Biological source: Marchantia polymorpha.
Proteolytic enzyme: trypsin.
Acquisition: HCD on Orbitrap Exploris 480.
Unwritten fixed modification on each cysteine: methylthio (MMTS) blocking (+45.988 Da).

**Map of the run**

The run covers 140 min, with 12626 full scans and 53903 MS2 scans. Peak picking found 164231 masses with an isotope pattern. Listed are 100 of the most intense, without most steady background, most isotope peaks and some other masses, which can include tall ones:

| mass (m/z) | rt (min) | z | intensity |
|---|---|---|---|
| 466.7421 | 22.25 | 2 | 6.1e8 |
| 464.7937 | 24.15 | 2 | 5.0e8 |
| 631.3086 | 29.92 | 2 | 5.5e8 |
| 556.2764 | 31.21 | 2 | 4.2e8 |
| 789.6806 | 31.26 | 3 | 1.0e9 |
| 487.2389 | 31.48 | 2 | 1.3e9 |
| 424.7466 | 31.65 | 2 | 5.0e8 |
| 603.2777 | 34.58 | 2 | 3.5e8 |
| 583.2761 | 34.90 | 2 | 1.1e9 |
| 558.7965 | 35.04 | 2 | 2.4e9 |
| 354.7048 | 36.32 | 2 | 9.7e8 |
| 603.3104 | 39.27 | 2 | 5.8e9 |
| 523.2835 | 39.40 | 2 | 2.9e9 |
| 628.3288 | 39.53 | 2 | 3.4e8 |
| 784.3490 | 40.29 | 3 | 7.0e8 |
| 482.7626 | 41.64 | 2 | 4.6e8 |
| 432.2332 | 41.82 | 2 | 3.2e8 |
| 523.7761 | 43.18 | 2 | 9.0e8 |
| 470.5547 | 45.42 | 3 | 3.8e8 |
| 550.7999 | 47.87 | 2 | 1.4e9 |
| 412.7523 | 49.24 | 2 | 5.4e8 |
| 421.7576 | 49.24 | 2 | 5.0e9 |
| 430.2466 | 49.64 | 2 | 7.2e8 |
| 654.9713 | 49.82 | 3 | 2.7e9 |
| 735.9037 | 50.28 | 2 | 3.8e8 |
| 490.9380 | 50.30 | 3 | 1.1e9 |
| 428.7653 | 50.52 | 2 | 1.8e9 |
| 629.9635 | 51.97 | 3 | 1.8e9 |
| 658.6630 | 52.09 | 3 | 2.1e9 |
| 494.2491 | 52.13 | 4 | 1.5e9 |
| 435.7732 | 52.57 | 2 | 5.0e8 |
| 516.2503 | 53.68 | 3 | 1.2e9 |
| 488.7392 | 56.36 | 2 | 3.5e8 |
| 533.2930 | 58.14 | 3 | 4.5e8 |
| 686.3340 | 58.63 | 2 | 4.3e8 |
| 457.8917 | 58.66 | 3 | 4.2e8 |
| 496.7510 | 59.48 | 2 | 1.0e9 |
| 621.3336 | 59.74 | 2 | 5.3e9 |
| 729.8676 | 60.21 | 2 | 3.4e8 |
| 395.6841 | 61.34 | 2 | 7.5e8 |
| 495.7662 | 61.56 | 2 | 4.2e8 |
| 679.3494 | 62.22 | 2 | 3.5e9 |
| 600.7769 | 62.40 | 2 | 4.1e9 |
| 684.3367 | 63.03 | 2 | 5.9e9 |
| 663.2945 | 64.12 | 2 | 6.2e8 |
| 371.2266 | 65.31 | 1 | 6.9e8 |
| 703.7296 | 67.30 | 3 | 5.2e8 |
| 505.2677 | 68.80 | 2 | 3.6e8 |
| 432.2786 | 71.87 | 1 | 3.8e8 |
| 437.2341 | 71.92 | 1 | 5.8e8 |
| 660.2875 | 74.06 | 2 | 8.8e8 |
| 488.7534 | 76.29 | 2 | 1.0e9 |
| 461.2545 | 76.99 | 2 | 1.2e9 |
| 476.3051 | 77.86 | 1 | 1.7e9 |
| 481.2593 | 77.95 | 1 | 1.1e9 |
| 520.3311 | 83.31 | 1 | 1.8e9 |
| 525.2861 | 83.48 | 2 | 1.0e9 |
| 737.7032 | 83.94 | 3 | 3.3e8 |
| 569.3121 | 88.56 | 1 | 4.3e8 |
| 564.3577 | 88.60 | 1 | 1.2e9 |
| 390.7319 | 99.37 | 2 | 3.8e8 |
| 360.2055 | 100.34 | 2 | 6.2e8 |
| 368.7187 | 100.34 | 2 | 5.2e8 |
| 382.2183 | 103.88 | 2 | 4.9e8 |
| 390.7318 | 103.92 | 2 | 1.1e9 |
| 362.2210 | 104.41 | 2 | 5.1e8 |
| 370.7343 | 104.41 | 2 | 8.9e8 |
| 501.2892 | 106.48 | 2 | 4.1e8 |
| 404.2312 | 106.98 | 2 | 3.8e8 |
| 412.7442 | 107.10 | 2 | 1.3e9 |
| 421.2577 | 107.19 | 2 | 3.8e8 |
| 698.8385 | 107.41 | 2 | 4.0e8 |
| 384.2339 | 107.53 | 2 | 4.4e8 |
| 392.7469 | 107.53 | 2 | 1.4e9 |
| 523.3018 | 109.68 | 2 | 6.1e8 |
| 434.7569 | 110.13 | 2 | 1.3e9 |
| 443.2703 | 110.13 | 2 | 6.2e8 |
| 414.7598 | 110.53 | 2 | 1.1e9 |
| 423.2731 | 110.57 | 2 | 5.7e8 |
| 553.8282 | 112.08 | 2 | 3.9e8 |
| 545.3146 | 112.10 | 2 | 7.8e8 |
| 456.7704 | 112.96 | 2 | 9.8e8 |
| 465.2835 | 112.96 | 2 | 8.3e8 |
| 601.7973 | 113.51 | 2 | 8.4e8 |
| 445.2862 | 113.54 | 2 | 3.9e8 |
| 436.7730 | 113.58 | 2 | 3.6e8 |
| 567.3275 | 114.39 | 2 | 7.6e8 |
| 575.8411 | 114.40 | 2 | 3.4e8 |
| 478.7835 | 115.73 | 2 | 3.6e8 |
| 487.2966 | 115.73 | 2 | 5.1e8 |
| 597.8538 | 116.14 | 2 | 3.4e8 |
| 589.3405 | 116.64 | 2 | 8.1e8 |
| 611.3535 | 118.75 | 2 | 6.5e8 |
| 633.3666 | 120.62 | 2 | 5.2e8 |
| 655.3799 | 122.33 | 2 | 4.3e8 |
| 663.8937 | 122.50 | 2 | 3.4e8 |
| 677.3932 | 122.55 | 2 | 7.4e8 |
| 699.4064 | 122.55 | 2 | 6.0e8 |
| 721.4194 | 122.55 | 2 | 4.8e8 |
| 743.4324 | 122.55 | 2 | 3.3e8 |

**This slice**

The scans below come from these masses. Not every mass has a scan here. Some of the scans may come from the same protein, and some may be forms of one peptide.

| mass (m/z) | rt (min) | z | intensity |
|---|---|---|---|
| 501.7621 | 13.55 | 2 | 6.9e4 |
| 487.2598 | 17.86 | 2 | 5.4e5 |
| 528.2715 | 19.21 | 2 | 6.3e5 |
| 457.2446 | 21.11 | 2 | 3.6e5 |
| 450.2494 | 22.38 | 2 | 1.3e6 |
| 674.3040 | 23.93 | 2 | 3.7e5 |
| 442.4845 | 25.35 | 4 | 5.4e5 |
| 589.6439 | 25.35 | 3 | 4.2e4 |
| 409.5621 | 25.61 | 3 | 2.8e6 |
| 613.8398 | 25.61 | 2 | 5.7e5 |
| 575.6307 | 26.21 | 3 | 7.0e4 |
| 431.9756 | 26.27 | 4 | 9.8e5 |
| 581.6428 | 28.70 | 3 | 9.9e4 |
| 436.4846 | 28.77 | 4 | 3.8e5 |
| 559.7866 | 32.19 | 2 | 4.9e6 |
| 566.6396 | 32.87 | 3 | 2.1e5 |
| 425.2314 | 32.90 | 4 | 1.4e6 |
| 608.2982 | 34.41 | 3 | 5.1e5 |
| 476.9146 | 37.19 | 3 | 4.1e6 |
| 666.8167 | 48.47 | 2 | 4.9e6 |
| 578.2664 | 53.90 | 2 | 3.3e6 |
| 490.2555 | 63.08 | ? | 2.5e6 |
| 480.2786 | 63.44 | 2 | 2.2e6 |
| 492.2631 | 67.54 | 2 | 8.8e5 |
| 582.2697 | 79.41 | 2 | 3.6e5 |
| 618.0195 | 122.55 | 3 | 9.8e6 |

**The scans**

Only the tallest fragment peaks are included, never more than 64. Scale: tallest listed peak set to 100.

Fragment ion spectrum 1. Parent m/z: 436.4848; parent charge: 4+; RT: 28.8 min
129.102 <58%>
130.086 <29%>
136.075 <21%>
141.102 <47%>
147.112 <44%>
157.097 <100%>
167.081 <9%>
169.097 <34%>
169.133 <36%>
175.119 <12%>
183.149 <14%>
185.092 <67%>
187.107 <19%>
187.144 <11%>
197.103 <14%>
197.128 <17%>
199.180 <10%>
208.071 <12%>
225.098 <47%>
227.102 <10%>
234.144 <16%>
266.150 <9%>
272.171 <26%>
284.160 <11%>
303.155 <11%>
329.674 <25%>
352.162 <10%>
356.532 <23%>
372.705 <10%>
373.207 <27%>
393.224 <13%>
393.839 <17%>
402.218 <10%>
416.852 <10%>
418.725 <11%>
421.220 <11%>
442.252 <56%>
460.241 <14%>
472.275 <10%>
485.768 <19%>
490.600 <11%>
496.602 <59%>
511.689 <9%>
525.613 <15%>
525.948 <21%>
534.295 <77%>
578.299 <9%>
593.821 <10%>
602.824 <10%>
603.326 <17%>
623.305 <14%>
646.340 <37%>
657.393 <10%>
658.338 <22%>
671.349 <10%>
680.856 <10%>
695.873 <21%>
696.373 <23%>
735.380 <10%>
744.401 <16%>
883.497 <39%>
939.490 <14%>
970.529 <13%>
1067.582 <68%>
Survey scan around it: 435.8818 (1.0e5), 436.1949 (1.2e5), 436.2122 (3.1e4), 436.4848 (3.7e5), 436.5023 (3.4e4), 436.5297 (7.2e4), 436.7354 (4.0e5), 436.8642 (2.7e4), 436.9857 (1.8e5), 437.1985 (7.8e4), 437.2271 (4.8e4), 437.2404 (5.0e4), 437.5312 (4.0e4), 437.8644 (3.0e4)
Identified fragments: 147.112 y(1); 234.144 y(2); 883.497 y(8); 442.252 y(8)(2+); 970.529 y(9); 485.768 y(9)(2+); 1067.582 y(10); 534.295 y(10)(2+); 356.532 y(10)(3+); 602.824 y(11)(2+); 402.218 y(11)(3+); 646.340 y(12)(2+); 695.873 y(13)(2+); 744.401 y(14)(2+); 496.602 y(14)(3+); 372.705 y(14)(4+); 525.613 y(15)(3+); 418.725 y(16)(4+); 169.097 b(2); 129.102 y(1)-H2O; 130.086 y(1)-NH3; 593.821 y(11)-H2O(2+); 141.102 a(2); 157.097 int. PS-CO; 167.081 int. PS-H2O; 169.133 int. PV-CO; 185.092 int. PS; 187.107 int. VS; 197.103 int. SH-CO; 197.128 int. PV; 225.098 int. SH; 227.102 int. PE; 266.150 int. SPV-H2O; 284.160 int. SPV; 421.220 int. PVSH; 525.948 y(15)(3+) isotope; 696.373 y(13)(2+) isotope
Best hit: APSPVSHPSPARPEVSK [almost certain]
Source protein: C2 NT-type domain-containing protein (AXG93_2884s1090, A0A176WNA3)

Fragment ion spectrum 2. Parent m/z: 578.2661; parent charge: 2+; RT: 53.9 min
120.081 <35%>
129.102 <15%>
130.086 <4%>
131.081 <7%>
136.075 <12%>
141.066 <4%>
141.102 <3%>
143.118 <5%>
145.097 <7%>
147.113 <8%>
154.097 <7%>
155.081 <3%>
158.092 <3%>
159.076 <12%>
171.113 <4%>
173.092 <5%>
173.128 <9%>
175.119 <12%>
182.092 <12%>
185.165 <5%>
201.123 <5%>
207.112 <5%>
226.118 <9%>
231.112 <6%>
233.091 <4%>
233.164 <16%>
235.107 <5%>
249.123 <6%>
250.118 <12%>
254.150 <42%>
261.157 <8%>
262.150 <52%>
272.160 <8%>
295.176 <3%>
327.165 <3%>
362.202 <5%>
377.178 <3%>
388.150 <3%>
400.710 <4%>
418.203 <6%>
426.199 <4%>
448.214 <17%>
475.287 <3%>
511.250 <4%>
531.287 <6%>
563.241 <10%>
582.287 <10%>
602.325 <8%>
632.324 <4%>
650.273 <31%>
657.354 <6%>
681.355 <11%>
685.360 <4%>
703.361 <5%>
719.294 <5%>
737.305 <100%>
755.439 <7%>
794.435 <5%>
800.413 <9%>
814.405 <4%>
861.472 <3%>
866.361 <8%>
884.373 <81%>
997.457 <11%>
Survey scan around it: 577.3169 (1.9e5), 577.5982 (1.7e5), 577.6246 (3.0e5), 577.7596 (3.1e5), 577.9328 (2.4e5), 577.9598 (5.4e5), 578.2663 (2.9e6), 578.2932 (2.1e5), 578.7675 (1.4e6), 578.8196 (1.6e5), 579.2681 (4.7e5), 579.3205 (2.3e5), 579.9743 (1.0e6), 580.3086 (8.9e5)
Identified fragments: 175.119 y(1); 262.150 y(2); 377.178 y(3); 448.214 y(4); 563.241 y(5); 650.273 y(6); 737.305 y(7); 884.373 y(8); 997.457 y(9); 159.076 b(2); 272.160 b(3); 158.092 y(1)-NH3; 719.294 y(7)-H2O; 866.361 y(8)-H2O; 141.066 b(2)-H2O; 254.150 b(3)-H2O; 131.081 a(2); 173.128 int. SL-CO; 201.123 int. SL; 207.112 int. FS-CO; 233.164 int. LF-CO; 235.107 int. FS; 261.157 int. LF; 120.081 immonium F
Best hit: ASLFSSDADSR [almost certain]
Source protein: C2 NT-type domain-containing protein (AXG93_2884s1090, A0A176WNA3)

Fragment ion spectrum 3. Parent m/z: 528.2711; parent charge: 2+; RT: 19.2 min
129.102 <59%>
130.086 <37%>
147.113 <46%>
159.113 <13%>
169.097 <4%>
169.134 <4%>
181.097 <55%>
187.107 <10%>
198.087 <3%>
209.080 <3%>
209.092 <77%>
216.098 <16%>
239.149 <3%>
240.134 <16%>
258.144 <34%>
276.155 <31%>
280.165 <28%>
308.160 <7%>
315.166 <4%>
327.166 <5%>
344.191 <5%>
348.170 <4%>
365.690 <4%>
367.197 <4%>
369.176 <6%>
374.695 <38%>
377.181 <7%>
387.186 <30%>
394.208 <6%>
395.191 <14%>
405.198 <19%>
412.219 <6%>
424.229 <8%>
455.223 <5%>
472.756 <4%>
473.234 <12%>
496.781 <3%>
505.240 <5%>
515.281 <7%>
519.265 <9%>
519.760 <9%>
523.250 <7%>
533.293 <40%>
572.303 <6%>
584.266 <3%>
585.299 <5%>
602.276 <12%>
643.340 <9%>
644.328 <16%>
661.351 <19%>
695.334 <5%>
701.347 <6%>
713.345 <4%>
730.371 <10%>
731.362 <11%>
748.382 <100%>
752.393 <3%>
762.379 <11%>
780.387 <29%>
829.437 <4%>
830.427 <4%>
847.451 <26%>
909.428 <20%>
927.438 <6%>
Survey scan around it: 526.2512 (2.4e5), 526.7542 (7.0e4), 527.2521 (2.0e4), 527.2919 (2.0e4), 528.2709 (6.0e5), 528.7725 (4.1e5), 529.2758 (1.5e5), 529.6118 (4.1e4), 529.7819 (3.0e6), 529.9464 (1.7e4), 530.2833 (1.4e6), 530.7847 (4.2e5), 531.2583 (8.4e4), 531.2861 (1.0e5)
Identified fragments: 147.113 y(1); 276.155 y(2); 405.198 y(3); 533.293 y(4); 661.351 y(5); 748.382 y(6); 374.695 y(6)(2+); 847.451 y(7); 424.229 y(7)(2+); 472.756 y(8)(2+); 209.092 b(2); 308.160 b(3); 395.191 b(4); 523.250 b(5); 780.387 b(7); 909.428 b(8); 455.223 b(8)(2+); 129.102 y(1)-H2O; 130.086 y(1)-NH3; 258.144 y(2)-H2O; 387.186 y(3)-H2O; 515.281 y(4)-H2O; 643.340 y(5)-H2O; 644.328 y(5)-NH3; 730.371 y(6)-H2O; 731.362 y(6)-NH3; 365.690 y(6)-H2O(2+); 829.437 y(7)-H2O; 830.427 y(7)-NH3; 377.181 b(4)-H2O; 505.240 b(5)-H2O; 762.379 b(7)-H2O; 181.097 a(2); 280.165 a(3); 367.197 a(4); 752.393 a(7); 519.265 prec-H2O(2+); 519.760 prec-NH3(2+); 159.113 int. VS-CO; 169.097 int. VS-H2O; 187.107 int. VS; 198.087 int. SQ-H2O; 216.098 int. SQ; 315.166 int. VSQ; 344.191 int. SQK; 412.219 int. PVSQ; 473.234 int. SQKE
Best hit: [-17.0265]-QPVSQKEEK [almost certain]
Source protein: C2 NT-type domain-containing protein (AXG93_2884s1090, A0A176WNA3)

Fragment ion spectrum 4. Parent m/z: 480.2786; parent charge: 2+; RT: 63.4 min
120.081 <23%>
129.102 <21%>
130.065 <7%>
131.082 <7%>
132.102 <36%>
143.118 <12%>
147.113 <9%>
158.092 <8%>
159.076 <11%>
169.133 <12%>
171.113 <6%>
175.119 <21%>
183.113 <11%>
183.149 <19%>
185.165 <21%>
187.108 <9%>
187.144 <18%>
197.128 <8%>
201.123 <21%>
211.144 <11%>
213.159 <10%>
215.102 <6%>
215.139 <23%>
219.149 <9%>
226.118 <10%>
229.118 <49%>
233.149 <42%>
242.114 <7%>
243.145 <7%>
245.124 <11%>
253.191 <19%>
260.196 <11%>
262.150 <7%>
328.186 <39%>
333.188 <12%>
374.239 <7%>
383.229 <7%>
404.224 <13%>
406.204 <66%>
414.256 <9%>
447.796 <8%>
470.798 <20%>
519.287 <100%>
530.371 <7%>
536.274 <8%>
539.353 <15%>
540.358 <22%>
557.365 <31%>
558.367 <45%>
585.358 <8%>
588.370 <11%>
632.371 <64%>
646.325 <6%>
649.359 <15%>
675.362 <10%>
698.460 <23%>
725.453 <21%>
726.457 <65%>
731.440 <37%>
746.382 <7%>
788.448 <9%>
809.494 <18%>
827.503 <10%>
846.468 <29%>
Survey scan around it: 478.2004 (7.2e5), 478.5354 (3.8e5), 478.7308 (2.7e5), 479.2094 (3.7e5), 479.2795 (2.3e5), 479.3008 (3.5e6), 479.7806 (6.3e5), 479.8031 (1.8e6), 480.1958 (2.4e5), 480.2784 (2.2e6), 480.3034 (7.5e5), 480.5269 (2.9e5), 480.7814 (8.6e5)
Identified fragments: 175.119 y(1); 262.150 y(2); 406.204 y(4); 519.287 y(5); 632.371 y(6); 731.440 y(7); 846.468 y(8); 229.118 b(2); 328.186 b(3); 158.092 y(1)-NH3; 245.124 y(2)-NH3; 201.123 a(2)
Best hit: LDVILGSSR [almost certain]
Source protein: C2 NT-type domain-containing protein (AXG93_2884s1090, A0A176WNA3)

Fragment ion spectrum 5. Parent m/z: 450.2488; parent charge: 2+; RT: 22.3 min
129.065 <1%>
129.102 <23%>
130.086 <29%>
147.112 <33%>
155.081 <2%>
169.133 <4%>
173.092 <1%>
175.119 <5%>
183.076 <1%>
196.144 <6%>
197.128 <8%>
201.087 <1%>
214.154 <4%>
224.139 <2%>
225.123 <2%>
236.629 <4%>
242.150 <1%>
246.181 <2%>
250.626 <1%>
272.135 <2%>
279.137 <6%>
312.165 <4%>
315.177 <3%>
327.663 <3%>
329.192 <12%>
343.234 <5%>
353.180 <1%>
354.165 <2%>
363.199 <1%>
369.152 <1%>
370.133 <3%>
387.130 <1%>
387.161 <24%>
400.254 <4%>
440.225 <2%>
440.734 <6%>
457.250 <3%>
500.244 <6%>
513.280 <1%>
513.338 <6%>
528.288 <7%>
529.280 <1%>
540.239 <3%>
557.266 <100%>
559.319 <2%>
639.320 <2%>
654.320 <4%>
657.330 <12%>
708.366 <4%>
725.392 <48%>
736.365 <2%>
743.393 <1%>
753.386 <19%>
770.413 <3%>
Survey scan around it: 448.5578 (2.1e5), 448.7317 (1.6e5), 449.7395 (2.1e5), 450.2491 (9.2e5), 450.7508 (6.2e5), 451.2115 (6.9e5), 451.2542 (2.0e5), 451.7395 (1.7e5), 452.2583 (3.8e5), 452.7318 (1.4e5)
Identified fragments: 147.112 y(1); 246.181 y(2); 343.234 y(3); 400.254 y(4); 513.338 y(5); 743.393 y(7); 272.135 b(2); 387.161 b(3); 500.244 b(4); 250.626 b(4)(2+); 557.266 b(5); 279.137 b(5)(2+); 654.320 b(6); 327.663 b(6)(2+); 753.386 b(7); 129.102 y(1)-H2O; 130.086 y(1)-NH3; 363.199 y(7)-H2O(2+); 369.152 b(3)-H2O; 370.133 b(3)-NH3; 540.239 b(5)-NH3; 736.365 b(7)-NH3; 725.392 a(7); 155.081 int. GP; 169.133 int. PV-CO; 197.128 int. PV
Best hit: RDDIGPVK [almost certain]
Source protein: C2 NT-type domain-containing protein (AXG93_2884s1090, A0A176WNA3)

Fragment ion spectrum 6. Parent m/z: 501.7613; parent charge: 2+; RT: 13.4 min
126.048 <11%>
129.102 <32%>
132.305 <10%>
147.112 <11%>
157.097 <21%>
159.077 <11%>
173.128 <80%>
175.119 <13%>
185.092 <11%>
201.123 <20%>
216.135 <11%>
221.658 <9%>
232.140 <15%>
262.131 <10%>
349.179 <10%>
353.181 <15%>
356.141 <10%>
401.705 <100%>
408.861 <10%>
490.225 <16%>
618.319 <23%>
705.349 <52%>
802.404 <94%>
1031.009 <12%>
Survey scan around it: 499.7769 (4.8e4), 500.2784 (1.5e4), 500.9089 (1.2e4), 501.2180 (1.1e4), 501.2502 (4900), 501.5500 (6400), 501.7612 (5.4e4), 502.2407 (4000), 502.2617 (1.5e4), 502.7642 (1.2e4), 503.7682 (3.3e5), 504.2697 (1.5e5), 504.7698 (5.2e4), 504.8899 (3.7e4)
Identified fragments: 175.119 y(1); 232.140 y(2); 490.225 y(4); 618.319 y(5); 705.349 y(6); 353.181 y(6)(2+); 802.404 y(7); 401.705 y(7)(2+); 201.123 b(2); 173.128 a(2); 157.097 int. PS-CO; 185.092 int. PS; 216.135 int. SK
Best hit: SIPSKEEGR [highly likely]
Source protein: C2 NT-type domain-containing protein (AXG93_2884s1090, A0A176WNA3)

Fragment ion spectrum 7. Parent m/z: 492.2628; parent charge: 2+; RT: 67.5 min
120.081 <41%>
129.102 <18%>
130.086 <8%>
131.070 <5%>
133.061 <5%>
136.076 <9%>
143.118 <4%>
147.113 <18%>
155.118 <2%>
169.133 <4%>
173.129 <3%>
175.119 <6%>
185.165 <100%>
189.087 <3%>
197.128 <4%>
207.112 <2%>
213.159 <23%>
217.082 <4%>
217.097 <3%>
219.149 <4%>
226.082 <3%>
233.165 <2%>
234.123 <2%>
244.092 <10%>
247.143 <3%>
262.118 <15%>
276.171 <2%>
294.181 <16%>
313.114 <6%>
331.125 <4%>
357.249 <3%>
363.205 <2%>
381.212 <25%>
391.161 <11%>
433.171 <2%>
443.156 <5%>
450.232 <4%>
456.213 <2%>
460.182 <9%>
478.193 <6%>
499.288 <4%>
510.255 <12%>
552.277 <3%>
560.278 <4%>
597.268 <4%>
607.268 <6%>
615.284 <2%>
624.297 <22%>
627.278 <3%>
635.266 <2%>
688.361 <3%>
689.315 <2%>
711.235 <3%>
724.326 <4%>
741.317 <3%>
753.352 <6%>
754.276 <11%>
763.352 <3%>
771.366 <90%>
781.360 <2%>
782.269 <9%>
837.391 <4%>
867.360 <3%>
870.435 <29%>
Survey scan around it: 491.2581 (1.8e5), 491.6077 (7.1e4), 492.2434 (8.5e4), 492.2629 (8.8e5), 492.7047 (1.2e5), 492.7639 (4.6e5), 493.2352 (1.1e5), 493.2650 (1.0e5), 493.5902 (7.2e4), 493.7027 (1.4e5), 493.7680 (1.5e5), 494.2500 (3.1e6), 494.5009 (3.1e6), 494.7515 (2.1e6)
Identified fragments: 147.113 y(1); 294.181 y(2); 381.212 y(3); 510.255 y(4); 624.297 y(5); 771.366 y(6); 870.435 y(7); 213.159 b(2); 129.102 y(1)-H2O; 130.086 y(1)-NH3; 276.171 y(2)-H2O; 363.205 y(3)-H2O; 607.268 y(5)-NH3; 753.352 y(6)-H2O; 185.165 a(2); 189.087 int. ES-CO; 217.082 int. ES; 219.149 int. VF-CO; 226.082 int. NE-H2O; 234.123 int. FN-CO; 244.092 int. NE; 247.143 int. VF; 262.118 int. FN; 313.114 int. NES-H2O; 331.125 int. NES; 391.161 int. FNE; 478.193 int. FNES; 120.081 immonium F
Best hit: IVFNESFK [almost certain]
Source protein: C2 NT-type domain-containing protein (AXG93_2884s1090, A0A176WNA3)

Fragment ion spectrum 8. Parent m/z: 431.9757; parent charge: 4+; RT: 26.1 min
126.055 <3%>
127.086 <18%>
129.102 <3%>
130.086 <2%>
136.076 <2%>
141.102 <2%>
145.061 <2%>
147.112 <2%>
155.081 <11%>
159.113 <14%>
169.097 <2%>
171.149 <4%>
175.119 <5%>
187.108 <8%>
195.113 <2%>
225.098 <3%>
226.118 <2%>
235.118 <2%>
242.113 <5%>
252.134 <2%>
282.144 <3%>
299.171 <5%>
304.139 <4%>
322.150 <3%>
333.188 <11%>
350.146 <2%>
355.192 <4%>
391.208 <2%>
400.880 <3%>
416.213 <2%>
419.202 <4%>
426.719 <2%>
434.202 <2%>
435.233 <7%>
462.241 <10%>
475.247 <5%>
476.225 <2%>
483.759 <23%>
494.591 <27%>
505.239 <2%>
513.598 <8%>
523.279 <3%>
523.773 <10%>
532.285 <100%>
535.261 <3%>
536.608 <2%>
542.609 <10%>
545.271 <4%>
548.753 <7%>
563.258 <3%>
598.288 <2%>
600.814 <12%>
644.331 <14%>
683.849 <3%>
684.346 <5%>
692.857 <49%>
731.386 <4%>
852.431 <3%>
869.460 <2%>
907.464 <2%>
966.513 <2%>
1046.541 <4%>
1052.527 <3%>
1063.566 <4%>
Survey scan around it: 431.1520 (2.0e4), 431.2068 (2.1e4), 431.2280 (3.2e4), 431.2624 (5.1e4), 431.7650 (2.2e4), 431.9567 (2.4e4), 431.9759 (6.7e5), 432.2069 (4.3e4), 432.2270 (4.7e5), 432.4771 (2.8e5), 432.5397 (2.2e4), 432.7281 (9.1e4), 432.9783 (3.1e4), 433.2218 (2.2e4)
Identified fragments: 175.119 y(1); 333.188 y(3); 545.271 y(5); 869.460 y(8); 435.233 y(8)(2+); 966.513 y(9); 483.759 y(9)(2+); 1063.566 y(10); 532.285 y(10)(2+); 355.192 y(10)(3+); 600.814 y(11)(2+); 400.880 y(11)(3+); 644.331 y(12)(2+); 692.857 y(13)(2+); 462.241 y(13)(3+); 494.591 y(14)(3+); 513.598 y(15)(3+); 542.609 y(16)(3+); 187.108 b(2); 684.346 y(6)-NH3; 852.431 y(8)-NH3; 426.719 y(8)-NH3(2+); 475.247 y(9)-NH3(2+); 1046.541 y(10)-NH3; 523.279 y(10)-H2O(2+); 523.773 y(10)-NH3(2+); 683.849 y(13)-H2O(2+); 169.097 b(2)-H2O; 226.118 b(3)-H2O; 159.113 a(2); 127.086 int. GP-CO; 145.061 int. SG; 155.081 int. GP; 195.113 int. PP; 225.098 int. SH; 235.118 int. HP; 242.113 int. SGP; 252.134 int. GPP; 282.144 int. PPS; 304.139 int. PSH-H2O; 322.150 int. PSH; 419.202 int. PPSH
Best hit: VSGPPSHPPPARPDASR [almost certain]
Source protein: C2 NT-type domain-containing protein (AXG93_2884s1090, A0A176WNA3)

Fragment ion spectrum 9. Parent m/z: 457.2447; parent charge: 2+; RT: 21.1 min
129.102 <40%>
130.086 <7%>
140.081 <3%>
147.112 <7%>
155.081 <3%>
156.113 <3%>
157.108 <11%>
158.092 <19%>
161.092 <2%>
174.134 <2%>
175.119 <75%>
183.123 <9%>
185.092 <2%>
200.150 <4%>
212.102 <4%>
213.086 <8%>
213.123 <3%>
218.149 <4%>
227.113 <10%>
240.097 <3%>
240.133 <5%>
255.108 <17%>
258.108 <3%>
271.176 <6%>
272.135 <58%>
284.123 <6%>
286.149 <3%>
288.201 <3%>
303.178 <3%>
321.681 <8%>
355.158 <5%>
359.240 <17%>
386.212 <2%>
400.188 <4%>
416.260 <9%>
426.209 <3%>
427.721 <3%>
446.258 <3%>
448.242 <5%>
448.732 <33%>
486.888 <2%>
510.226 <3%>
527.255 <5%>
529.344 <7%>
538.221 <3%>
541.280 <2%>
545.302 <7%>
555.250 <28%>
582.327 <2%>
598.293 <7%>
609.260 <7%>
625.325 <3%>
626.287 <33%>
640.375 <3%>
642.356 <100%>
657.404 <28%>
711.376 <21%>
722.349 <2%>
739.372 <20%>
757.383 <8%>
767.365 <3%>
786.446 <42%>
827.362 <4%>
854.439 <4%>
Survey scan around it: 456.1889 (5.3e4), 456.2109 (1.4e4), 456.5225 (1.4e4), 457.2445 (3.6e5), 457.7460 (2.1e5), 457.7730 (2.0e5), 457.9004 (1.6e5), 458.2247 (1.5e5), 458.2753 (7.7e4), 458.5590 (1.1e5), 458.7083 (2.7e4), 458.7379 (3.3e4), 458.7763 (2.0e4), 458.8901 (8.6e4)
Identified fragments: 175.119 y(1); 288.201 y(2); 359.240 y(3); 545.302 y(5); 642.356 y(6); 321.681 y(6)(2+); 757.383 y(7); 272.135 b(2); 426.209 b(4); 555.250 b(5); 626.287 b(6); 739.372 b(7); 157.108 y(1)-H2O; 158.092 y(1)-NH3; 271.176 y(2)-NH3; 625.325 y(6)-NH3; 255.108 b(2)-NH3; 538.221 b(5)-NH3; 609.260 b(6)-NH3; 722.349 b(7)-NH3; 527.255 a(5); 598.293 a(6); 711.376 a(7); 448.242 prec-H2O(2+); 448.732 prec-NH3(2+); 155.081 int. PG; 185.092 int. DP-CO; 213.086 int. DP; 240.097 int. GEA-H2O; 258.108 int. GEA; 284.123 int. PGE; 355.158 int. PGEA
Best hit: RDPGEALR [almost certain]
Source protein: C2 NT-type domain-containing protein (AXG93_2884s1090, A0A176WNA3)
Further peaks fit a co-eluting peptide: KEQILQR/2 at m/z 457.77, with 303.178 y(2); 416.260 y(3); 529.344 y(4); 657.404 y(5); 786.446 y(6)

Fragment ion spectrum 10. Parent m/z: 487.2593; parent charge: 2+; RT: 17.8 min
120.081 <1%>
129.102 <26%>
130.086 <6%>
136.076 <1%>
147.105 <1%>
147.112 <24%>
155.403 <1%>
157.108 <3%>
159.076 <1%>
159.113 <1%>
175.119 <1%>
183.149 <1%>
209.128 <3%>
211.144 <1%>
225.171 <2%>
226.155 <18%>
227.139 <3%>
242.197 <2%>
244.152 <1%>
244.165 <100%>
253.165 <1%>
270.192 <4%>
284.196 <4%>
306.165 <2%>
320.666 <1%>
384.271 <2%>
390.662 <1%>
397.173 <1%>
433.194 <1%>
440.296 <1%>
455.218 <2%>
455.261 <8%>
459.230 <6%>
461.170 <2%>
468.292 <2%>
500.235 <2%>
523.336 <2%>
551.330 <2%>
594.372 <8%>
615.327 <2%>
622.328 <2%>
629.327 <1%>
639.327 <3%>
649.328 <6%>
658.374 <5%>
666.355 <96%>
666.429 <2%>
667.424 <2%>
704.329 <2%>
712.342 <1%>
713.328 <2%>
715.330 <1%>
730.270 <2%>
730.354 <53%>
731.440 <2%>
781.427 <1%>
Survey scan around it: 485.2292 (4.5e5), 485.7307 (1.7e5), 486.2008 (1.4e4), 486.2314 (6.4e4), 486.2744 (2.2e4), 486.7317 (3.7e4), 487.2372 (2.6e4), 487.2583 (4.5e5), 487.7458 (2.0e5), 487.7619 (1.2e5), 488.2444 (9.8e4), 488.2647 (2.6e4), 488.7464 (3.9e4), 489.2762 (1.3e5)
Identified fragments: 147.112 y(1); 244.165 y(2); 704.329 y(6); 270.192 b(2); 468.292 b(4); 615.327 b(5); 730.354 b(6); 129.102 y(1)-H2O; 130.086 y(1)-NH3; 226.155 y(2)-H2O; 227.139 y(2)-NH3; 253.165 b(2)-NH3; 551.330 b(5)-CH4SO; 666.355 b(6)-CH4SO; 712.342 b(6)-H2O; 713.328 b(6)-NH3; 242.197 a(2); 440.296 a(4); 455.261 prec-CH4SO(2+); 183.149 int. LP-CO; 211.144 int. LP; 461.170 int. PTM[+15.9949]D
Best hit: RLPTM[+15.9949]DPK [almost certain]
Source protein: Zeta-carotene desaturase (Mp_5g14090, A0AAF6BI68)

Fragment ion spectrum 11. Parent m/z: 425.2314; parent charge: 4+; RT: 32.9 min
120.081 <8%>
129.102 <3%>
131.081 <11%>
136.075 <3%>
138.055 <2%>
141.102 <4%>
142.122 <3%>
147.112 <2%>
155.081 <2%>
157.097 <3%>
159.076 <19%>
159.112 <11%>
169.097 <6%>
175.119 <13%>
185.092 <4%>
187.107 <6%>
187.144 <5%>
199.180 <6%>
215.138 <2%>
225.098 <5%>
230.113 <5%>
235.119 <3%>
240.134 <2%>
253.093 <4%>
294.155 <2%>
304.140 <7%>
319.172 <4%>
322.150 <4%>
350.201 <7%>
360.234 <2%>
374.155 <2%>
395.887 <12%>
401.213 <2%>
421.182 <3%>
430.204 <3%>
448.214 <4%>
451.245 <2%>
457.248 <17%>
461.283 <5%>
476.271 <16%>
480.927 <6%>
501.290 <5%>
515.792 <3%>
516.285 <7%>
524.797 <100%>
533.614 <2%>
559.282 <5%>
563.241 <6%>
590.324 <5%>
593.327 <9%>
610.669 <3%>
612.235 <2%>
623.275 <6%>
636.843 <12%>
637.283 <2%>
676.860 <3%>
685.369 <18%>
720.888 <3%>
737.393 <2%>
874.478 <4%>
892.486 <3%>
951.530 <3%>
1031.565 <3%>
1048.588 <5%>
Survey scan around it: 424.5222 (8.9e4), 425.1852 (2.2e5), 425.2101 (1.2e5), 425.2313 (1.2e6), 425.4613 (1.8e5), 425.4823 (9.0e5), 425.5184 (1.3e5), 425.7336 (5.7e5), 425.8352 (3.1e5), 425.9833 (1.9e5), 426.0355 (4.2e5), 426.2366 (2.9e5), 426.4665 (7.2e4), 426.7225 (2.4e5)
Identified fragments: 175.119 y(1); 401.213 y(3); 951.530 y(8); 476.271 y(8)(2+); 1048.588 y(9); 524.797 y(9)(2+); 350.201 y(9)(3+); 593.327 y(10)(2+); 395.887 y(10)(3+); 636.843 y(11)(2+); 685.369 y(12)(2+); 457.248 y(12)(3+); 720.888 y(13)(2+); 480.927 y(13)(3+); 533.614 y(15)(3+); 187.107 b(2); 319.172 y(5)-NH3(2+); 1031.565 y(9)-NH3; 515.792 y(9)-H2O(2+); 516.285 y(9)-NH3(2+); 676.860 y(12)-NH3(2+); 169.097 b(2)-H2O; 240.134 b(3)-H2O; 159.112 a(2); 131.081 int. SA-CO; 157.097 int. PS-CO; 159.076 int. SA; 185.092 int. PS; 225.098 int. SH; 230.113 int. SAA; 235.119 int. HP; 304.140 int. PSH-H2O; 322.150 int. PSH
Best hit: VSAAPSHPPLSPRPER [almost certain]
Source protein: C2 NT-type domain-containing protein (AXG93_2884s1090, A0A176WNA3)

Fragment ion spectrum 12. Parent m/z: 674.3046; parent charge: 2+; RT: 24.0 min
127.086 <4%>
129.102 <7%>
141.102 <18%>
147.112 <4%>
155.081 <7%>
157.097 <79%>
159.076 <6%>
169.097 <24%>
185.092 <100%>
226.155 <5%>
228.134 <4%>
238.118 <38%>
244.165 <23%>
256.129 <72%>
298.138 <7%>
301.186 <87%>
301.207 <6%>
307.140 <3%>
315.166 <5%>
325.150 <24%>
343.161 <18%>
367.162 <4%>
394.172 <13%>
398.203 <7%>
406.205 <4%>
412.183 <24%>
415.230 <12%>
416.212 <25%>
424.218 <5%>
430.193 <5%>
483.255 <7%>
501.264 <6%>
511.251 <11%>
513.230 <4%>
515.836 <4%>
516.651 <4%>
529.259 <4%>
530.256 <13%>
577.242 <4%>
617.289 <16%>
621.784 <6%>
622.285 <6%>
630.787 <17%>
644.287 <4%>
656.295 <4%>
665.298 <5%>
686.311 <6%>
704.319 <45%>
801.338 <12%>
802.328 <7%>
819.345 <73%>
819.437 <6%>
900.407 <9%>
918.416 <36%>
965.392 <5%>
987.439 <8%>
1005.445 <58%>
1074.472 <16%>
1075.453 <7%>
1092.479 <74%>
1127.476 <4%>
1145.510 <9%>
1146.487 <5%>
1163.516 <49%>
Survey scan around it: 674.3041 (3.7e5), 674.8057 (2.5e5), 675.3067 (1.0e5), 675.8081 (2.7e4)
Identified fragments: 147.112 y(1); 244.165 y(2); 301.186 y(3); 416.212 y(4); 530.256 y(5); 617.289 y(6); 704.319 y(7); 819.345 y(8); 918.416 y(9); 1005.445 y(10); 1092.479 y(11); 1163.516 y(12); 630.787 y(13)(2+); 185.092 b(2); 256.129 b(3); 343.161 b(4); 430.193 b(5); 529.259 b(6); 644.287 b(7); 129.102 y(1)-H2O; 226.155 y(2)-H2O; 398.203 y(4)-H2O; 513.230 y(5)-NH3; 686.311 y(7)-H2O; 801.338 y(8)-H2O; 900.407 y(9)-H2O; 987.439 y(10)-H2O; 1074.472 y(11)-H2O; 1075.453 y(11)-NH3; 1145.510 y(12)-H2O; 1146.487 y(12)-NH3; 621.784 y(13)-H2O(2+); 238.118 b(3)-H2O; 325.150 b(4)-H2O; 412.183 b(5)-H2O; 511.251 b(6)-H2O; 157.097 a(2); 228.134 a(3); 315.166 a(4); 501.264 a(6); 665.298 prec-H2O(2+); 127.086 int. GP-CO; 141.102 int. PA-CO; 155.081 int. GP; 159.076 int. AS; 169.097 int. PA; 622.285 y(13)-H2O(2+) isotope
Best hit: SPASSVDSSNN[+0.9840]GPK [highly likely] or SPASSVDSSN[+0.9840]NGPK [less likely]
These differ only in where the modification sits.
Source protein: C2 NT-type domain-containing protein (AXG93_2884s1090, A0A176WNA3)

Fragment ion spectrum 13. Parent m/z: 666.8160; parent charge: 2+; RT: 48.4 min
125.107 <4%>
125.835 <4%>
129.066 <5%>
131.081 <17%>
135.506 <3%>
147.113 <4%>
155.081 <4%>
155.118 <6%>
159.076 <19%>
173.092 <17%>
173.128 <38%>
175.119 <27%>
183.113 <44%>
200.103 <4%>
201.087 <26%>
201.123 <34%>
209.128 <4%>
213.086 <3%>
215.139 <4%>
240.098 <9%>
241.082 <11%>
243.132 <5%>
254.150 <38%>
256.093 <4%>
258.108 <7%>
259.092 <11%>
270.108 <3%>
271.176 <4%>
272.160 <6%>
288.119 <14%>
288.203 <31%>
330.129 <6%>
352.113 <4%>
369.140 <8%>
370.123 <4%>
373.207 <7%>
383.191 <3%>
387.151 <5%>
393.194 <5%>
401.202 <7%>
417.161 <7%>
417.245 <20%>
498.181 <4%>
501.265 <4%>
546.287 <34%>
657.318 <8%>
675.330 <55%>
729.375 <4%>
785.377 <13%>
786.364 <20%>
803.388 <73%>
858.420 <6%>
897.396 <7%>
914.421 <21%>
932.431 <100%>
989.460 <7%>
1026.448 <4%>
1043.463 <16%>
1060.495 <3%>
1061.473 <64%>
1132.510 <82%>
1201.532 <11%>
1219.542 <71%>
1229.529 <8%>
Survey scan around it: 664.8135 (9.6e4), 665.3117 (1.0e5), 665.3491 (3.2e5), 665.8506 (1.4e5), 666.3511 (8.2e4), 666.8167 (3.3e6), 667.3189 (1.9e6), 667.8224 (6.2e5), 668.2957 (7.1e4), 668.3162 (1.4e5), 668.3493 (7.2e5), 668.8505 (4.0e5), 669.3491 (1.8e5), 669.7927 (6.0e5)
Identified fragments: 175.119 y(1); 288.203 y(2); 417.245 y(3); 546.287 y(4); 675.330 y(5); 803.388 y(6); 932.431 y(7); 1061.473 y(8); 1132.510 y(9); 1219.542 y(10); 201.123 b(2); 272.160 b(3); 401.202 b(4); 271.176 y(2)-NH3; 657.318 y(5)-H2O; 785.377 y(6)-H2O; 786.364 y(6)-NH3; 393.194 y(6)-H2O(2+); 914.421 y(7)-H2O; 1043.463 y(8)-H2O; 1201.532 y(10)-H2O; 183.113 b(2)-H2O; 254.150 b(3)-H2O; 383.191 b(4)-H2O; 173.128 a(2); 131.081 int. SA-CO; 159.076 int. SA; 173.092 int. AE-CO; 201.087 int. AE; 215.139 int. EL-CO; 240.098 int. EQ-H2O; 241.082 int. EE-H2O; 243.132 int. EL; 258.108 int. EQ; 259.092 int. EE; 270.108 int. SAE-H2O; 288.119 int. SAE; 330.129 int. AEE; 369.140 int. EEQ-H2O; 387.151 int. EEQ; 417.161 int. SAEE
Best hit: LSAEEQEEELR [almost certain]
Source protein: C2 NT-type domain-containing protein (AXG93_2884s1090, A0A176WNA3)
Further peaks fit a co-eluting peptide: DGTAMEVEAGPEK/2 at m/z 667.30, with 147.113 y(1); 373.207 y(3); 501.265 y(5); 729.375 y(7); 858.420 y(8); 989.460 y(9); 1060.495 y(10)

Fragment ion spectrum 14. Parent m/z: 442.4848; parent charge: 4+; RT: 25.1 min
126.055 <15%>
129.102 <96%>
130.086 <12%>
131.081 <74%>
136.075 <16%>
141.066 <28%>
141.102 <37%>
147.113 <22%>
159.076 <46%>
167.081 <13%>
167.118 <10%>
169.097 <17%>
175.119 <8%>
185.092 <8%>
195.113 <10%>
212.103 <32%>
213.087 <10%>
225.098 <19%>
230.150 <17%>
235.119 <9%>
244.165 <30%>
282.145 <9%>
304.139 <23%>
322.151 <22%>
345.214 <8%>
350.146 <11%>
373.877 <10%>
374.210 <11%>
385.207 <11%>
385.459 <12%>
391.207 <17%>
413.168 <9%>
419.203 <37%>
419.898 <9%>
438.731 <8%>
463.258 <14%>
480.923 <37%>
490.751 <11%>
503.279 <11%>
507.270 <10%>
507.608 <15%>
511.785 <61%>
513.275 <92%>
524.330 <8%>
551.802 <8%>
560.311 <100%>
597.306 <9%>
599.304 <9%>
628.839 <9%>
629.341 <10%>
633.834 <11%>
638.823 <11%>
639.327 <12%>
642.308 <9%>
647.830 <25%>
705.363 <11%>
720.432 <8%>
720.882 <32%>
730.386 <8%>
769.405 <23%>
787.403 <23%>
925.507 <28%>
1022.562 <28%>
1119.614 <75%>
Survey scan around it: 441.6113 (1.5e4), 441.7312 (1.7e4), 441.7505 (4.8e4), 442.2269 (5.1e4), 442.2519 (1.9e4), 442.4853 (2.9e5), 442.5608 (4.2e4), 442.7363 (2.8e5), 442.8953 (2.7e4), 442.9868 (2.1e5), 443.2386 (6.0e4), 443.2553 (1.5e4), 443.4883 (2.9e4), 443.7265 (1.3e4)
Identified fragments: 147.113 y(1); 244.165 y(2); 345.214 y(3); 925.507 y(8); 463.258 y(8)(2+); 1022.562 y(9); 511.785 y(9)(2+); 1119.614 y(10); 560.311 y(10)(2+); 373.877 y(10)(3+); 628.839 y(11)(2+); 720.882 y(13)(2+); 480.923 y(13)(3+); 769.405 y(14)(2+); 513.275 y(14)(3+); 385.207 y(14)(4+); 159.076 b(2); 129.102 y(1)-H2O; 130.086 y(1)-NH3; 551.802 y(10)-NH3(2+); 141.066 b(2)-H2O; 212.103 b(3)-H2O; 638.823 b(13)-NH3(2+); 131.081 a(2); 141.102 int. AP-CO; 167.081 int. PS-H2O; 167.118 int. PP-CO; 169.097 int. AP; 185.092 int. PS; 195.113 int. PP; 225.098 int. SH; 235.119 int. HP; 282.145 int. PPS; 304.139 int. PSH-H2O; 322.151 int. PSH; 419.203 int. PPSH; 374.210 y(10)(3+) isotope; 385.459 y(14)(4+) isotope; 629.341 y(11)(2+) isotope; 639.327 b(13)-NH3(2+) isotope
Best hit: ASAPPSHPPPTRPETPK [almost certain]
Source protein: C2 NT-type domain-containing protein (AXG93_2884s1090, A0A176WNA3)

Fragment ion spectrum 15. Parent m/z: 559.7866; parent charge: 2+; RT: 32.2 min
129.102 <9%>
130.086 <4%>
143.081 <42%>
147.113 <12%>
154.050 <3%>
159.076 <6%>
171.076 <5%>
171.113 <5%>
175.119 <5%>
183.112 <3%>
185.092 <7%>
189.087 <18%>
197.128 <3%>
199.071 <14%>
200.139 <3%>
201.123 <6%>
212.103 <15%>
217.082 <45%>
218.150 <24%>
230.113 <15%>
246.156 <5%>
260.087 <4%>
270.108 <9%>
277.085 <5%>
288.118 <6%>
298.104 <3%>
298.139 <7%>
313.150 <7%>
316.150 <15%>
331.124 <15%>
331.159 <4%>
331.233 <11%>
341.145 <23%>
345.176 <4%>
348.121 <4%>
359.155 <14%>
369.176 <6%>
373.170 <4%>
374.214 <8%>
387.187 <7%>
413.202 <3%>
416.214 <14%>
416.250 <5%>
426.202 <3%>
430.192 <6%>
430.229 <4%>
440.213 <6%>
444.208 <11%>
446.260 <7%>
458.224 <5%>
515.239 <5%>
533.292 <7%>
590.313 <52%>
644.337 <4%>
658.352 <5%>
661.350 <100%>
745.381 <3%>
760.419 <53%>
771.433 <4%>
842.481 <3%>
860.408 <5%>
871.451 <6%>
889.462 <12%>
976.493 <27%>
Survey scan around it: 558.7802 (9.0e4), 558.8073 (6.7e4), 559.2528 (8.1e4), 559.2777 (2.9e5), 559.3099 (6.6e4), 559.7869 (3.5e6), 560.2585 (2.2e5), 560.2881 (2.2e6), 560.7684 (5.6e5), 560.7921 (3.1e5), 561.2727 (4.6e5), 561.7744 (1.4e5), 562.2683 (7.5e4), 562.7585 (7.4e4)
Identified fragments: 147.113 y(1); 218.150 y(2); 331.233 y(3); 446.260 y(4); 533.292 y(5); 590.313 y(6); 661.350 y(7); 760.419 y(8); 889.462 y(9); 976.493 y(10); 143.081 b(2); 230.113 b(3); 359.155 b(4); 458.224 b(5); 129.102 y(1)-H2O; 130.086 y(1)-NH3; 200.139 y(2)-H2O; 201.123 y(2)-NH3; 871.451 y(9)-H2O; 212.103 b(3)-H2O; 341.145 b(4)-H2O; 440.213 b(5)-H2O; 331.159 a(4); 430.229 a(5); 159.076 int. AS; 171.113 int. VA; 189.087 int. SE-CO; 199.071 int. SE-H2O; 217.082 int. SE; 260.087 int. GSD; 270.108 int. ASE-H2O; 288.118 int. ASE; 298.139 int. SEV-H2O; 316.150 int. SEV; 331.124 int. AGSD; 373.170 int. GSDI; 387.187 int. ASEV
Best hit: AASEVAGSDIAK [almost certain]
Source protein: C2 NT-type domain-containing protein (AXG93_2884s1090, A0A176WNA3)

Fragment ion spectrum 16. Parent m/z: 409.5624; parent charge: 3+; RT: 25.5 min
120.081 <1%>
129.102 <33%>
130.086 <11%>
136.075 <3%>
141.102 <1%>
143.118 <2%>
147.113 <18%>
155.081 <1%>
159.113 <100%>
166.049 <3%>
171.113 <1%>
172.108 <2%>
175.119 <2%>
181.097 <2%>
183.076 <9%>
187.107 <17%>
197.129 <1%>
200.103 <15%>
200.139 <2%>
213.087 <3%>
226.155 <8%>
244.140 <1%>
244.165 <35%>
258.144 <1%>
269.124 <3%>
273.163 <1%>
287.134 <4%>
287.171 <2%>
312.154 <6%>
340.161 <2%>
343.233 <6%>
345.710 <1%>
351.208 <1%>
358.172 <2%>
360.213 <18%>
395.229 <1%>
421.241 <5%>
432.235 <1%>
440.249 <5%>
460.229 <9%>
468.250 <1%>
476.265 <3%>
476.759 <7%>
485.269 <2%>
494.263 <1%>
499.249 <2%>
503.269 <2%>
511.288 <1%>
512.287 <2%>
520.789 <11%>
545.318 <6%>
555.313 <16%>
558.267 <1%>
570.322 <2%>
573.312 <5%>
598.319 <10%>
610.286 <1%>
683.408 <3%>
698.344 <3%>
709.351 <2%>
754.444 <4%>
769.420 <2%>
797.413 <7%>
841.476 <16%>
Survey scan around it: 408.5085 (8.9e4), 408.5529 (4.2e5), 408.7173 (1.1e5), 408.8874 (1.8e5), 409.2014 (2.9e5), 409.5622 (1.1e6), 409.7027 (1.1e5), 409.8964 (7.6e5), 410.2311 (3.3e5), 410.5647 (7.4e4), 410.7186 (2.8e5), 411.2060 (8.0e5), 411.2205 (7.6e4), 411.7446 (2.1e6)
Identified fragments: 147.113 y(1); 244.165 y(2); 343.233 y(3); 555.313 y(5); 683.408 y(6); 754.444 y(7); 841.476 y(8); 421.241 y(8)(2+); 485.269 y(9)(2+); 520.789 y(10)(2+); 570.322 y(11)(2+); 187.107 b(2); 258.144 b(3); 769.420 b(8); 129.102 y(1)-H2O; 130.086 y(1)-NH3; 226.155 y(2)-H2O; 440.249 y(4)-H2O; 476.265 y(9)-H2O(2+); 476.759 y(9)-NH3(2+); 159.113 a(2); 143.118 int. VA-CO; 171.113 int. VA; 172.108 int. AQ-CO; 197.129 int. VP; 200.103 int. AQ; 200.139 int. AK; 213.087 int. PD; 269.124 int. AQS-H2O; 287.134 int. AQS; 287.171 int. SAK; 312.154 int. PDV; 358.172 int. AQSA
Best hit: SVAQSAKPDVPK [almost certain]
Source protein: C2 NT-type domain-containing protein (AXG93_2884s1090, A0A176WNA3)

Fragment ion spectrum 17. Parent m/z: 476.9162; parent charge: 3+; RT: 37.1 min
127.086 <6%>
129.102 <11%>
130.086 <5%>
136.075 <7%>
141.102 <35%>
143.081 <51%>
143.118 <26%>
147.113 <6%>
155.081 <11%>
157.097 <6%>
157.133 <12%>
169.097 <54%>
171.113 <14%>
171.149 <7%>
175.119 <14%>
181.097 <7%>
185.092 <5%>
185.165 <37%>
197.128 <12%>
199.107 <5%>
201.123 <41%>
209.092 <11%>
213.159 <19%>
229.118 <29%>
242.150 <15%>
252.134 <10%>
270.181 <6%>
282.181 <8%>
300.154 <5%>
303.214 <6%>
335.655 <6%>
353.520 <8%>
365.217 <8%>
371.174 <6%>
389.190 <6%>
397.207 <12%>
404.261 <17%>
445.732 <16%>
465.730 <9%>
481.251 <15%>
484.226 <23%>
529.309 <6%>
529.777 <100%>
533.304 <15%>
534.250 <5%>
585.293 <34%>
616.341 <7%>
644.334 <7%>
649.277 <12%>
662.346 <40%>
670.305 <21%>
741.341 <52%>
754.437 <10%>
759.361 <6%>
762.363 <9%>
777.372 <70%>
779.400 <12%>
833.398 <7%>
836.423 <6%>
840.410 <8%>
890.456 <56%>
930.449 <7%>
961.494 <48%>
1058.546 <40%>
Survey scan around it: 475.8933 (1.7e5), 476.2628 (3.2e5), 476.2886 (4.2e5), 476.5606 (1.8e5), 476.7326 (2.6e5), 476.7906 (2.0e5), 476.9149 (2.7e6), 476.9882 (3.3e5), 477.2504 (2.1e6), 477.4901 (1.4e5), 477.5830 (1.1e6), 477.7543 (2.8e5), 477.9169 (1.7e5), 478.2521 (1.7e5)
Identified fragments: 147.113 y(1); 303.214 y(2); 404.261 y(3); 533.304 y(4); 662.346 y(5); 777.372 y(6); 389.190 y(6)(2+); 890.456 y(7); 445.732 y(7)(2+); 961.494 y(8); 481.251 y(8)(2+); 1058.546 y(9); 529.777 y(9)(2+); 143.081 b(2); 242.150 b(3); 129.102 y(1)-H2O; 130.086 y(1)-NH3; 644.334 y(5)-H2O; 759.361 y(6)-H2O; 585.293 y(10)-H2O(2+); 141.102 int. PA-CO; 143.118 int. AV-CO; 169.097 int. PA; 171.113 int. AV; 201.123 int. VE-CO; 229.118 int. VE; 282.181 int. PAL; 300.154 int. AVE; 397.207 int. AVEP
Best hit: AAVEPALDEETRK [almost certain]
Source protein: C2 NT-type domain-containing protein (AXG93_2884s1090, A0A176WNA3)

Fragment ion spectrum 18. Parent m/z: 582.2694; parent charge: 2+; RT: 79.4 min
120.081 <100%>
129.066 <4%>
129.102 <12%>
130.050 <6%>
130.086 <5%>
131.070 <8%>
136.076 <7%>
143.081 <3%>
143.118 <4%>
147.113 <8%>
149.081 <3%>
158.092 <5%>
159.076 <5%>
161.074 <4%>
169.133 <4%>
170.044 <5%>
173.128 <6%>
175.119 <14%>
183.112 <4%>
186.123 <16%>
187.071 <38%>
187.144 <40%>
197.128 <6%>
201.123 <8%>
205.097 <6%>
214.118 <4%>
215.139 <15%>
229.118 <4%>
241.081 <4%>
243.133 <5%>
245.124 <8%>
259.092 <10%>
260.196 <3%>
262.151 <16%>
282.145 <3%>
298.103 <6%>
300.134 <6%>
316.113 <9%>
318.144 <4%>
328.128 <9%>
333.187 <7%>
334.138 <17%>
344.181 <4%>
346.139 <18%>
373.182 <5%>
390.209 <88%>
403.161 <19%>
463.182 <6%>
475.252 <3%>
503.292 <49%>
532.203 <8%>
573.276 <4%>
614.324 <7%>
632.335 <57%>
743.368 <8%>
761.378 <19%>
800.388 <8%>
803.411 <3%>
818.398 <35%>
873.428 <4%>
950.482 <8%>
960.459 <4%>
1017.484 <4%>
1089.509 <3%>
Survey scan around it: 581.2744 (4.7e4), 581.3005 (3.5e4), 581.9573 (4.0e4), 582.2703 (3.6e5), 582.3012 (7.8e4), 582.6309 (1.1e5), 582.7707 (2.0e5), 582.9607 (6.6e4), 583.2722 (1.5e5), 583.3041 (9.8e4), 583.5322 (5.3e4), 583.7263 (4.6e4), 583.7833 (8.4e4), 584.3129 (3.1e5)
Identified fragments: 175.119 y(1); 262.151 y(2); 333.187 y(3); 390.209 y(4); 503.292 y(5); 632.335 y(6); 761.378 y(7); 818.398 y(8); 346.139 b(3); 403.161 b(4); 532.203 b(5); 158.092 y(1)-NH3; 245.124 y(2)-NH3; 373.182 y(4)-NH3; 614.324 y(6)-H2O; 743.368 y(7)-H2O; 800.388 y(8)-H2O; 328.128 b(3)-H2O; 318.144 a(3); 129.066 int. GA; 159.076 int. AS; 187.071 int. GE; 205.097 int. FG; 215.139 int. EI-CO; 241.081 int. EE-H2O; 243.133 int. EI; 259.092 int. EE; 298.103 int. GEE-H2O; 316.113 int. GEE; 334.138 int. FGE; 463.182 int. FGEE; 120.081 immonium F
Best hit: [-17.0265]-QSFGEEIGASR [almost certain]
Source protein: C2 NT-type domain-containing protein (AXG93_2884s1090, A0A176WNA3)

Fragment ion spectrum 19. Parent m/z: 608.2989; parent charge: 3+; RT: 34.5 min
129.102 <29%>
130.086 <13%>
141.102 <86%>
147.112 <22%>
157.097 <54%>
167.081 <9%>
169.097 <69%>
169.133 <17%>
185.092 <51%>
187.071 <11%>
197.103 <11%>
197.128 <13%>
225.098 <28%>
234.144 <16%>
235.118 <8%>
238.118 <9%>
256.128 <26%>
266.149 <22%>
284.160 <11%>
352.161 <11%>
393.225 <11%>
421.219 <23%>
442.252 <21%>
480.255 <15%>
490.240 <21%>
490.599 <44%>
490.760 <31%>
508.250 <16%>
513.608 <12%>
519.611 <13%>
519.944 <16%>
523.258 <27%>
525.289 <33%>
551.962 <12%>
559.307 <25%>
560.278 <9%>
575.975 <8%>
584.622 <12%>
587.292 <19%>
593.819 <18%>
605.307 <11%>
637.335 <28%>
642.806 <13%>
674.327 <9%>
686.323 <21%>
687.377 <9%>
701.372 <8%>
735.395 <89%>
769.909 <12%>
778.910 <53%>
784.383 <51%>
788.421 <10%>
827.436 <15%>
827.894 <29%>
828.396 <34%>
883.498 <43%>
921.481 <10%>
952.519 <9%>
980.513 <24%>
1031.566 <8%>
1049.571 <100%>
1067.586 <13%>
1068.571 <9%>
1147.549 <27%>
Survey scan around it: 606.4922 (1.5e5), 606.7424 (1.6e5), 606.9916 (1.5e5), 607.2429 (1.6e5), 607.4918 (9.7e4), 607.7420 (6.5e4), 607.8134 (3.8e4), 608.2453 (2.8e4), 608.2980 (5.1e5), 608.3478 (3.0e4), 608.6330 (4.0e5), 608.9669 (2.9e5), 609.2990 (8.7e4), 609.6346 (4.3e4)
Compared with scan 1, the neutral mass is about 79.96 Da heavier. The peaks in common include scan 1's b(2), y(1), y(2), y(8) and y(8)(2+). Moved by the same mass, divided by the ion's charge: that scan's y(10) to 1147.549, y(11)(2+) to 642.806, y(12)(2+) to 686.323, y(14)(2+) to 784.383, y(14)(3+) to 523.258.
Identified fragments: 147.112 y(1); 234.144 y(2); 559.307 y(5); 883.498 y(8); 442.252 y(8)(2+); 1147.549 y(10); 642.806 y(11)(2+); 686.323 y(12)(2+); 784.383 y(14)(2+); 523.258 y(14)(3+); 827.894 y(15)(2+); 584.622 y(16)(3+); 169.097 b(2); 256.128 b(3); 129.102 y(1)-H2O; 130.086 y(1)-NH3; 952.519 y(9)-H3PO4; 1049.571 y(10)-H3PO4; 525.289 y(10)-H3PO4(2+); 593.819 y(11)-H3PO4(2+); 637.335 y(12)-H3PO4(2+); 735.395 y(14)-H3PO4(2+); 778.910 y(15)-H3PO4(2+); 827.436 y(16)-H3PO4(2+); 238.118 b(3)-H2O; 141.102 a(2); 157.097 int. PS-CO; 167.081 int. PS-H2O; 169.133 int. PV-CO; 185.092 int. PS; 197.103 int. SH-CO; 197.128 int. PV; 225.098 int. SH; 235.118 int. HP; 266.149 int. SPV-H2O; 284.160 int. SPV; 421.219 int. PVSH; 605.307 int. PSPVSH; 828.396 y(15)(2+) isotope
Best hit: APSPVSHPS[+79.9663]PARPEVSK [almost certain]
Source protein: C2 NT-type domain-containing protein (AXG93_2884s1090, A0A176WNA3)

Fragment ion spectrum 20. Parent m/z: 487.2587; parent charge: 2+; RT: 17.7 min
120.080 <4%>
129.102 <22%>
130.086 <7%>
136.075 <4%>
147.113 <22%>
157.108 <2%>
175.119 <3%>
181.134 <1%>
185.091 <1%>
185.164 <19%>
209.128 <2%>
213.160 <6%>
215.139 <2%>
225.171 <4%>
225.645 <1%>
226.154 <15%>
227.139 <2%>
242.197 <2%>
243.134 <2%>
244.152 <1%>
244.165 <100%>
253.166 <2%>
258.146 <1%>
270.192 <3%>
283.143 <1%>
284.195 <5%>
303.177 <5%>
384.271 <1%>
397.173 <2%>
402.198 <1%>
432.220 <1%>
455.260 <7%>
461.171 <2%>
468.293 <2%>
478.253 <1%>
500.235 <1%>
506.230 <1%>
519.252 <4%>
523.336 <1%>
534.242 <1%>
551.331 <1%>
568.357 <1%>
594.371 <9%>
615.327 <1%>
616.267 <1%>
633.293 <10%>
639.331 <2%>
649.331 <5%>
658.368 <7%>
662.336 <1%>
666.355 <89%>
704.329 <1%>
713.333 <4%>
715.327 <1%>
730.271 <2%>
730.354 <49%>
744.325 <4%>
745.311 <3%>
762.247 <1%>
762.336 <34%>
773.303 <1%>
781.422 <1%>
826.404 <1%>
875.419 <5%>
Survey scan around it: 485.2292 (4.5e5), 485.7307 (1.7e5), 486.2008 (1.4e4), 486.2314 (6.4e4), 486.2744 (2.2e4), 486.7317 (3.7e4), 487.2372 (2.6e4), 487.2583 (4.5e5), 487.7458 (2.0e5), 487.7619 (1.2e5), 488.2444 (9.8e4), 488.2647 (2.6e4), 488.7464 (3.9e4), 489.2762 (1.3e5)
The same precursor as scan 10 and at about the same time. Shared peaks include that scan's b(2), b(4), b(5), b(6), y(1), y(2) and y(6).
Identified fragments: 147.113 y(1); 244.165 y(2); 506.230 y(4); 704.329 y(6); 270.192 b(2); 468.293 b(4); 615.327 b(5); 730.354 b(6); 129.102 y(1)-H2O; 130.086 y(1)-NH3; 226.154 y(2)-H2O; 227.139 y(2)-NH3; 253.166 b(2)-NH3; 225.645 b(4)-H2O(2+); 551.331 b(5)-CH4SO; 666.355 b(6)-CH4SO; 713.333 b(6)-NH3; 242.197 a(2); 455.260 prec-CH4SO(2+); 478.253 prec-H2O(2+); 461.171 int. PTM[+15.9949]D
Best hit: RLPTM[+15.9949]DPK [almost certain]
Source protein: Zeta-carotene desaturase (Mp_5g14090, A0AAF6BI68)

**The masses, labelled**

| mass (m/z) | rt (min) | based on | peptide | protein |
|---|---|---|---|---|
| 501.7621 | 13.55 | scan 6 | SIPSKEEGR | C2 NT-type domain-containing protein (A0A176WNA3) |
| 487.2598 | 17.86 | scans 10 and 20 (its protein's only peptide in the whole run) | RLPTM[+15.9949]DPK | Zeta-carotene desaturase (A0AAF6BI68) (rests on one peptide) |
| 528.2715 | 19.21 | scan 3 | [-17.0265]-QPVSQKEEK | C2 NT-type domain-containing protein (A0A176WNA3) |
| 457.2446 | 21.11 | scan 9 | RDPGEALR | C2 NT-type domain-containing protein (A0A176WNA3) |
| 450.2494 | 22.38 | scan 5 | RDDIGPVK | C2 NT-type domain-containing protein (A0A176WNA3) |
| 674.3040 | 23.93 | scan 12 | SPASSVDSSNN[+0.9840]GPK (site uncertain) | C2 NT-type domain-containing protein (A0A176WNA3) |
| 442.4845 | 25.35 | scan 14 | ASAPPSHPPPTRPETPK | C2 NT-type domain-containing protein (A0A176WNA3) |
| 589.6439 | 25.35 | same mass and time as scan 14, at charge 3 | ASAPPSHPPPTRPETPK | C2 NT-type domain-containing protein (A0A176WNA3) |
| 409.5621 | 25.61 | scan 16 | SVAQSAKPDVPK | C2 NT-type domain-containing protein (A0A176WNA3) |
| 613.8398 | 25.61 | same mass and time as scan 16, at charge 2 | SVAQSAKPDVPK | C2 NT-type domain-containing protein (A0A176WNA3) |
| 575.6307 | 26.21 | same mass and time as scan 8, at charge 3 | VSGPPSHPPPARPDASR | C2 NT-type domain-containing protein (A0A176WNA3) |
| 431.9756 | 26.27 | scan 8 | VSGPPSHPPPARPDASR | C2 NT-type domain-containing protein (A0A176WNA3) |
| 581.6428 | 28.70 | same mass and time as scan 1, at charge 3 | APSPVSHPSPARPEVSK | C2 NT-type domain-containing protein (A0A176WNA3) |
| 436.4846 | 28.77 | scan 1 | APSPVSHPSPARPEVSK | C2 NT-type domain-containing protein (A0A176WNA3) |
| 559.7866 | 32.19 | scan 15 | AASEVAGSDIAK | C2 NT-type domain-containing protein (A0A176WNA3) |
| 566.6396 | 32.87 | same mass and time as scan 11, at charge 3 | VSAAPSHPPLSPRPER | C2 NT-type domain-containing protein (A0A176WNA3) |
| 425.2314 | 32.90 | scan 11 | VSAAPSHPPLSPRPER | C2 NT-type domain-containing protein (A0A176WNA3) |
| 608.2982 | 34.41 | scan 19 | APSPVSHPS[+79.9663]PARPEVSK | C2 NT-type domain-containing protein (A0A176WNA3) |
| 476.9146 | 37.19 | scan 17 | AAVEPALDEETRK | C2 NT-type domain-containing protein (A0A176WNA3) |
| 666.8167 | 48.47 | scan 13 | LSAEEQEEELR | C2 NT-type domain-containing protein (A0A176WNA3) |
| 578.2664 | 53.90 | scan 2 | ASLFSSDADSR | C2 NT-type domain-containing protein (A0A176WNA3) |
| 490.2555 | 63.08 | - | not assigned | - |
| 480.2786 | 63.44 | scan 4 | LDVILGSSR | C2 NT-type domain-containing protein (A0A176WNA3) |
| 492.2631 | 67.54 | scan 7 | IVFNESFK | C2 NT-type domain-containing protein (A0A176WNA3) |
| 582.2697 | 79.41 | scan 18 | [-17.0265]-QSFGEEIGASR | C2 NT-type domain-containing protein (A0A176WNA3) |
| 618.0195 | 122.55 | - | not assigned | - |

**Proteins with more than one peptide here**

- Scans 1, 2, 3, 4, 5, 6, 7, 8, 9, 11, 12, 13, 14, 15, 16, 17, 18 and 19: 17 peptides of C2 NT-type domain-containing protein (AXG93_2884s1090, A0A176WNA3). These scans cover residues 63-70, 192-204, 255-271, 290-305, 323-356, 362-373, 399-406, 431-444, 468-489, 553-564, 676-684, 690-698, 718-725, 1384-1392 and 1412-1422 of its 1434 residues.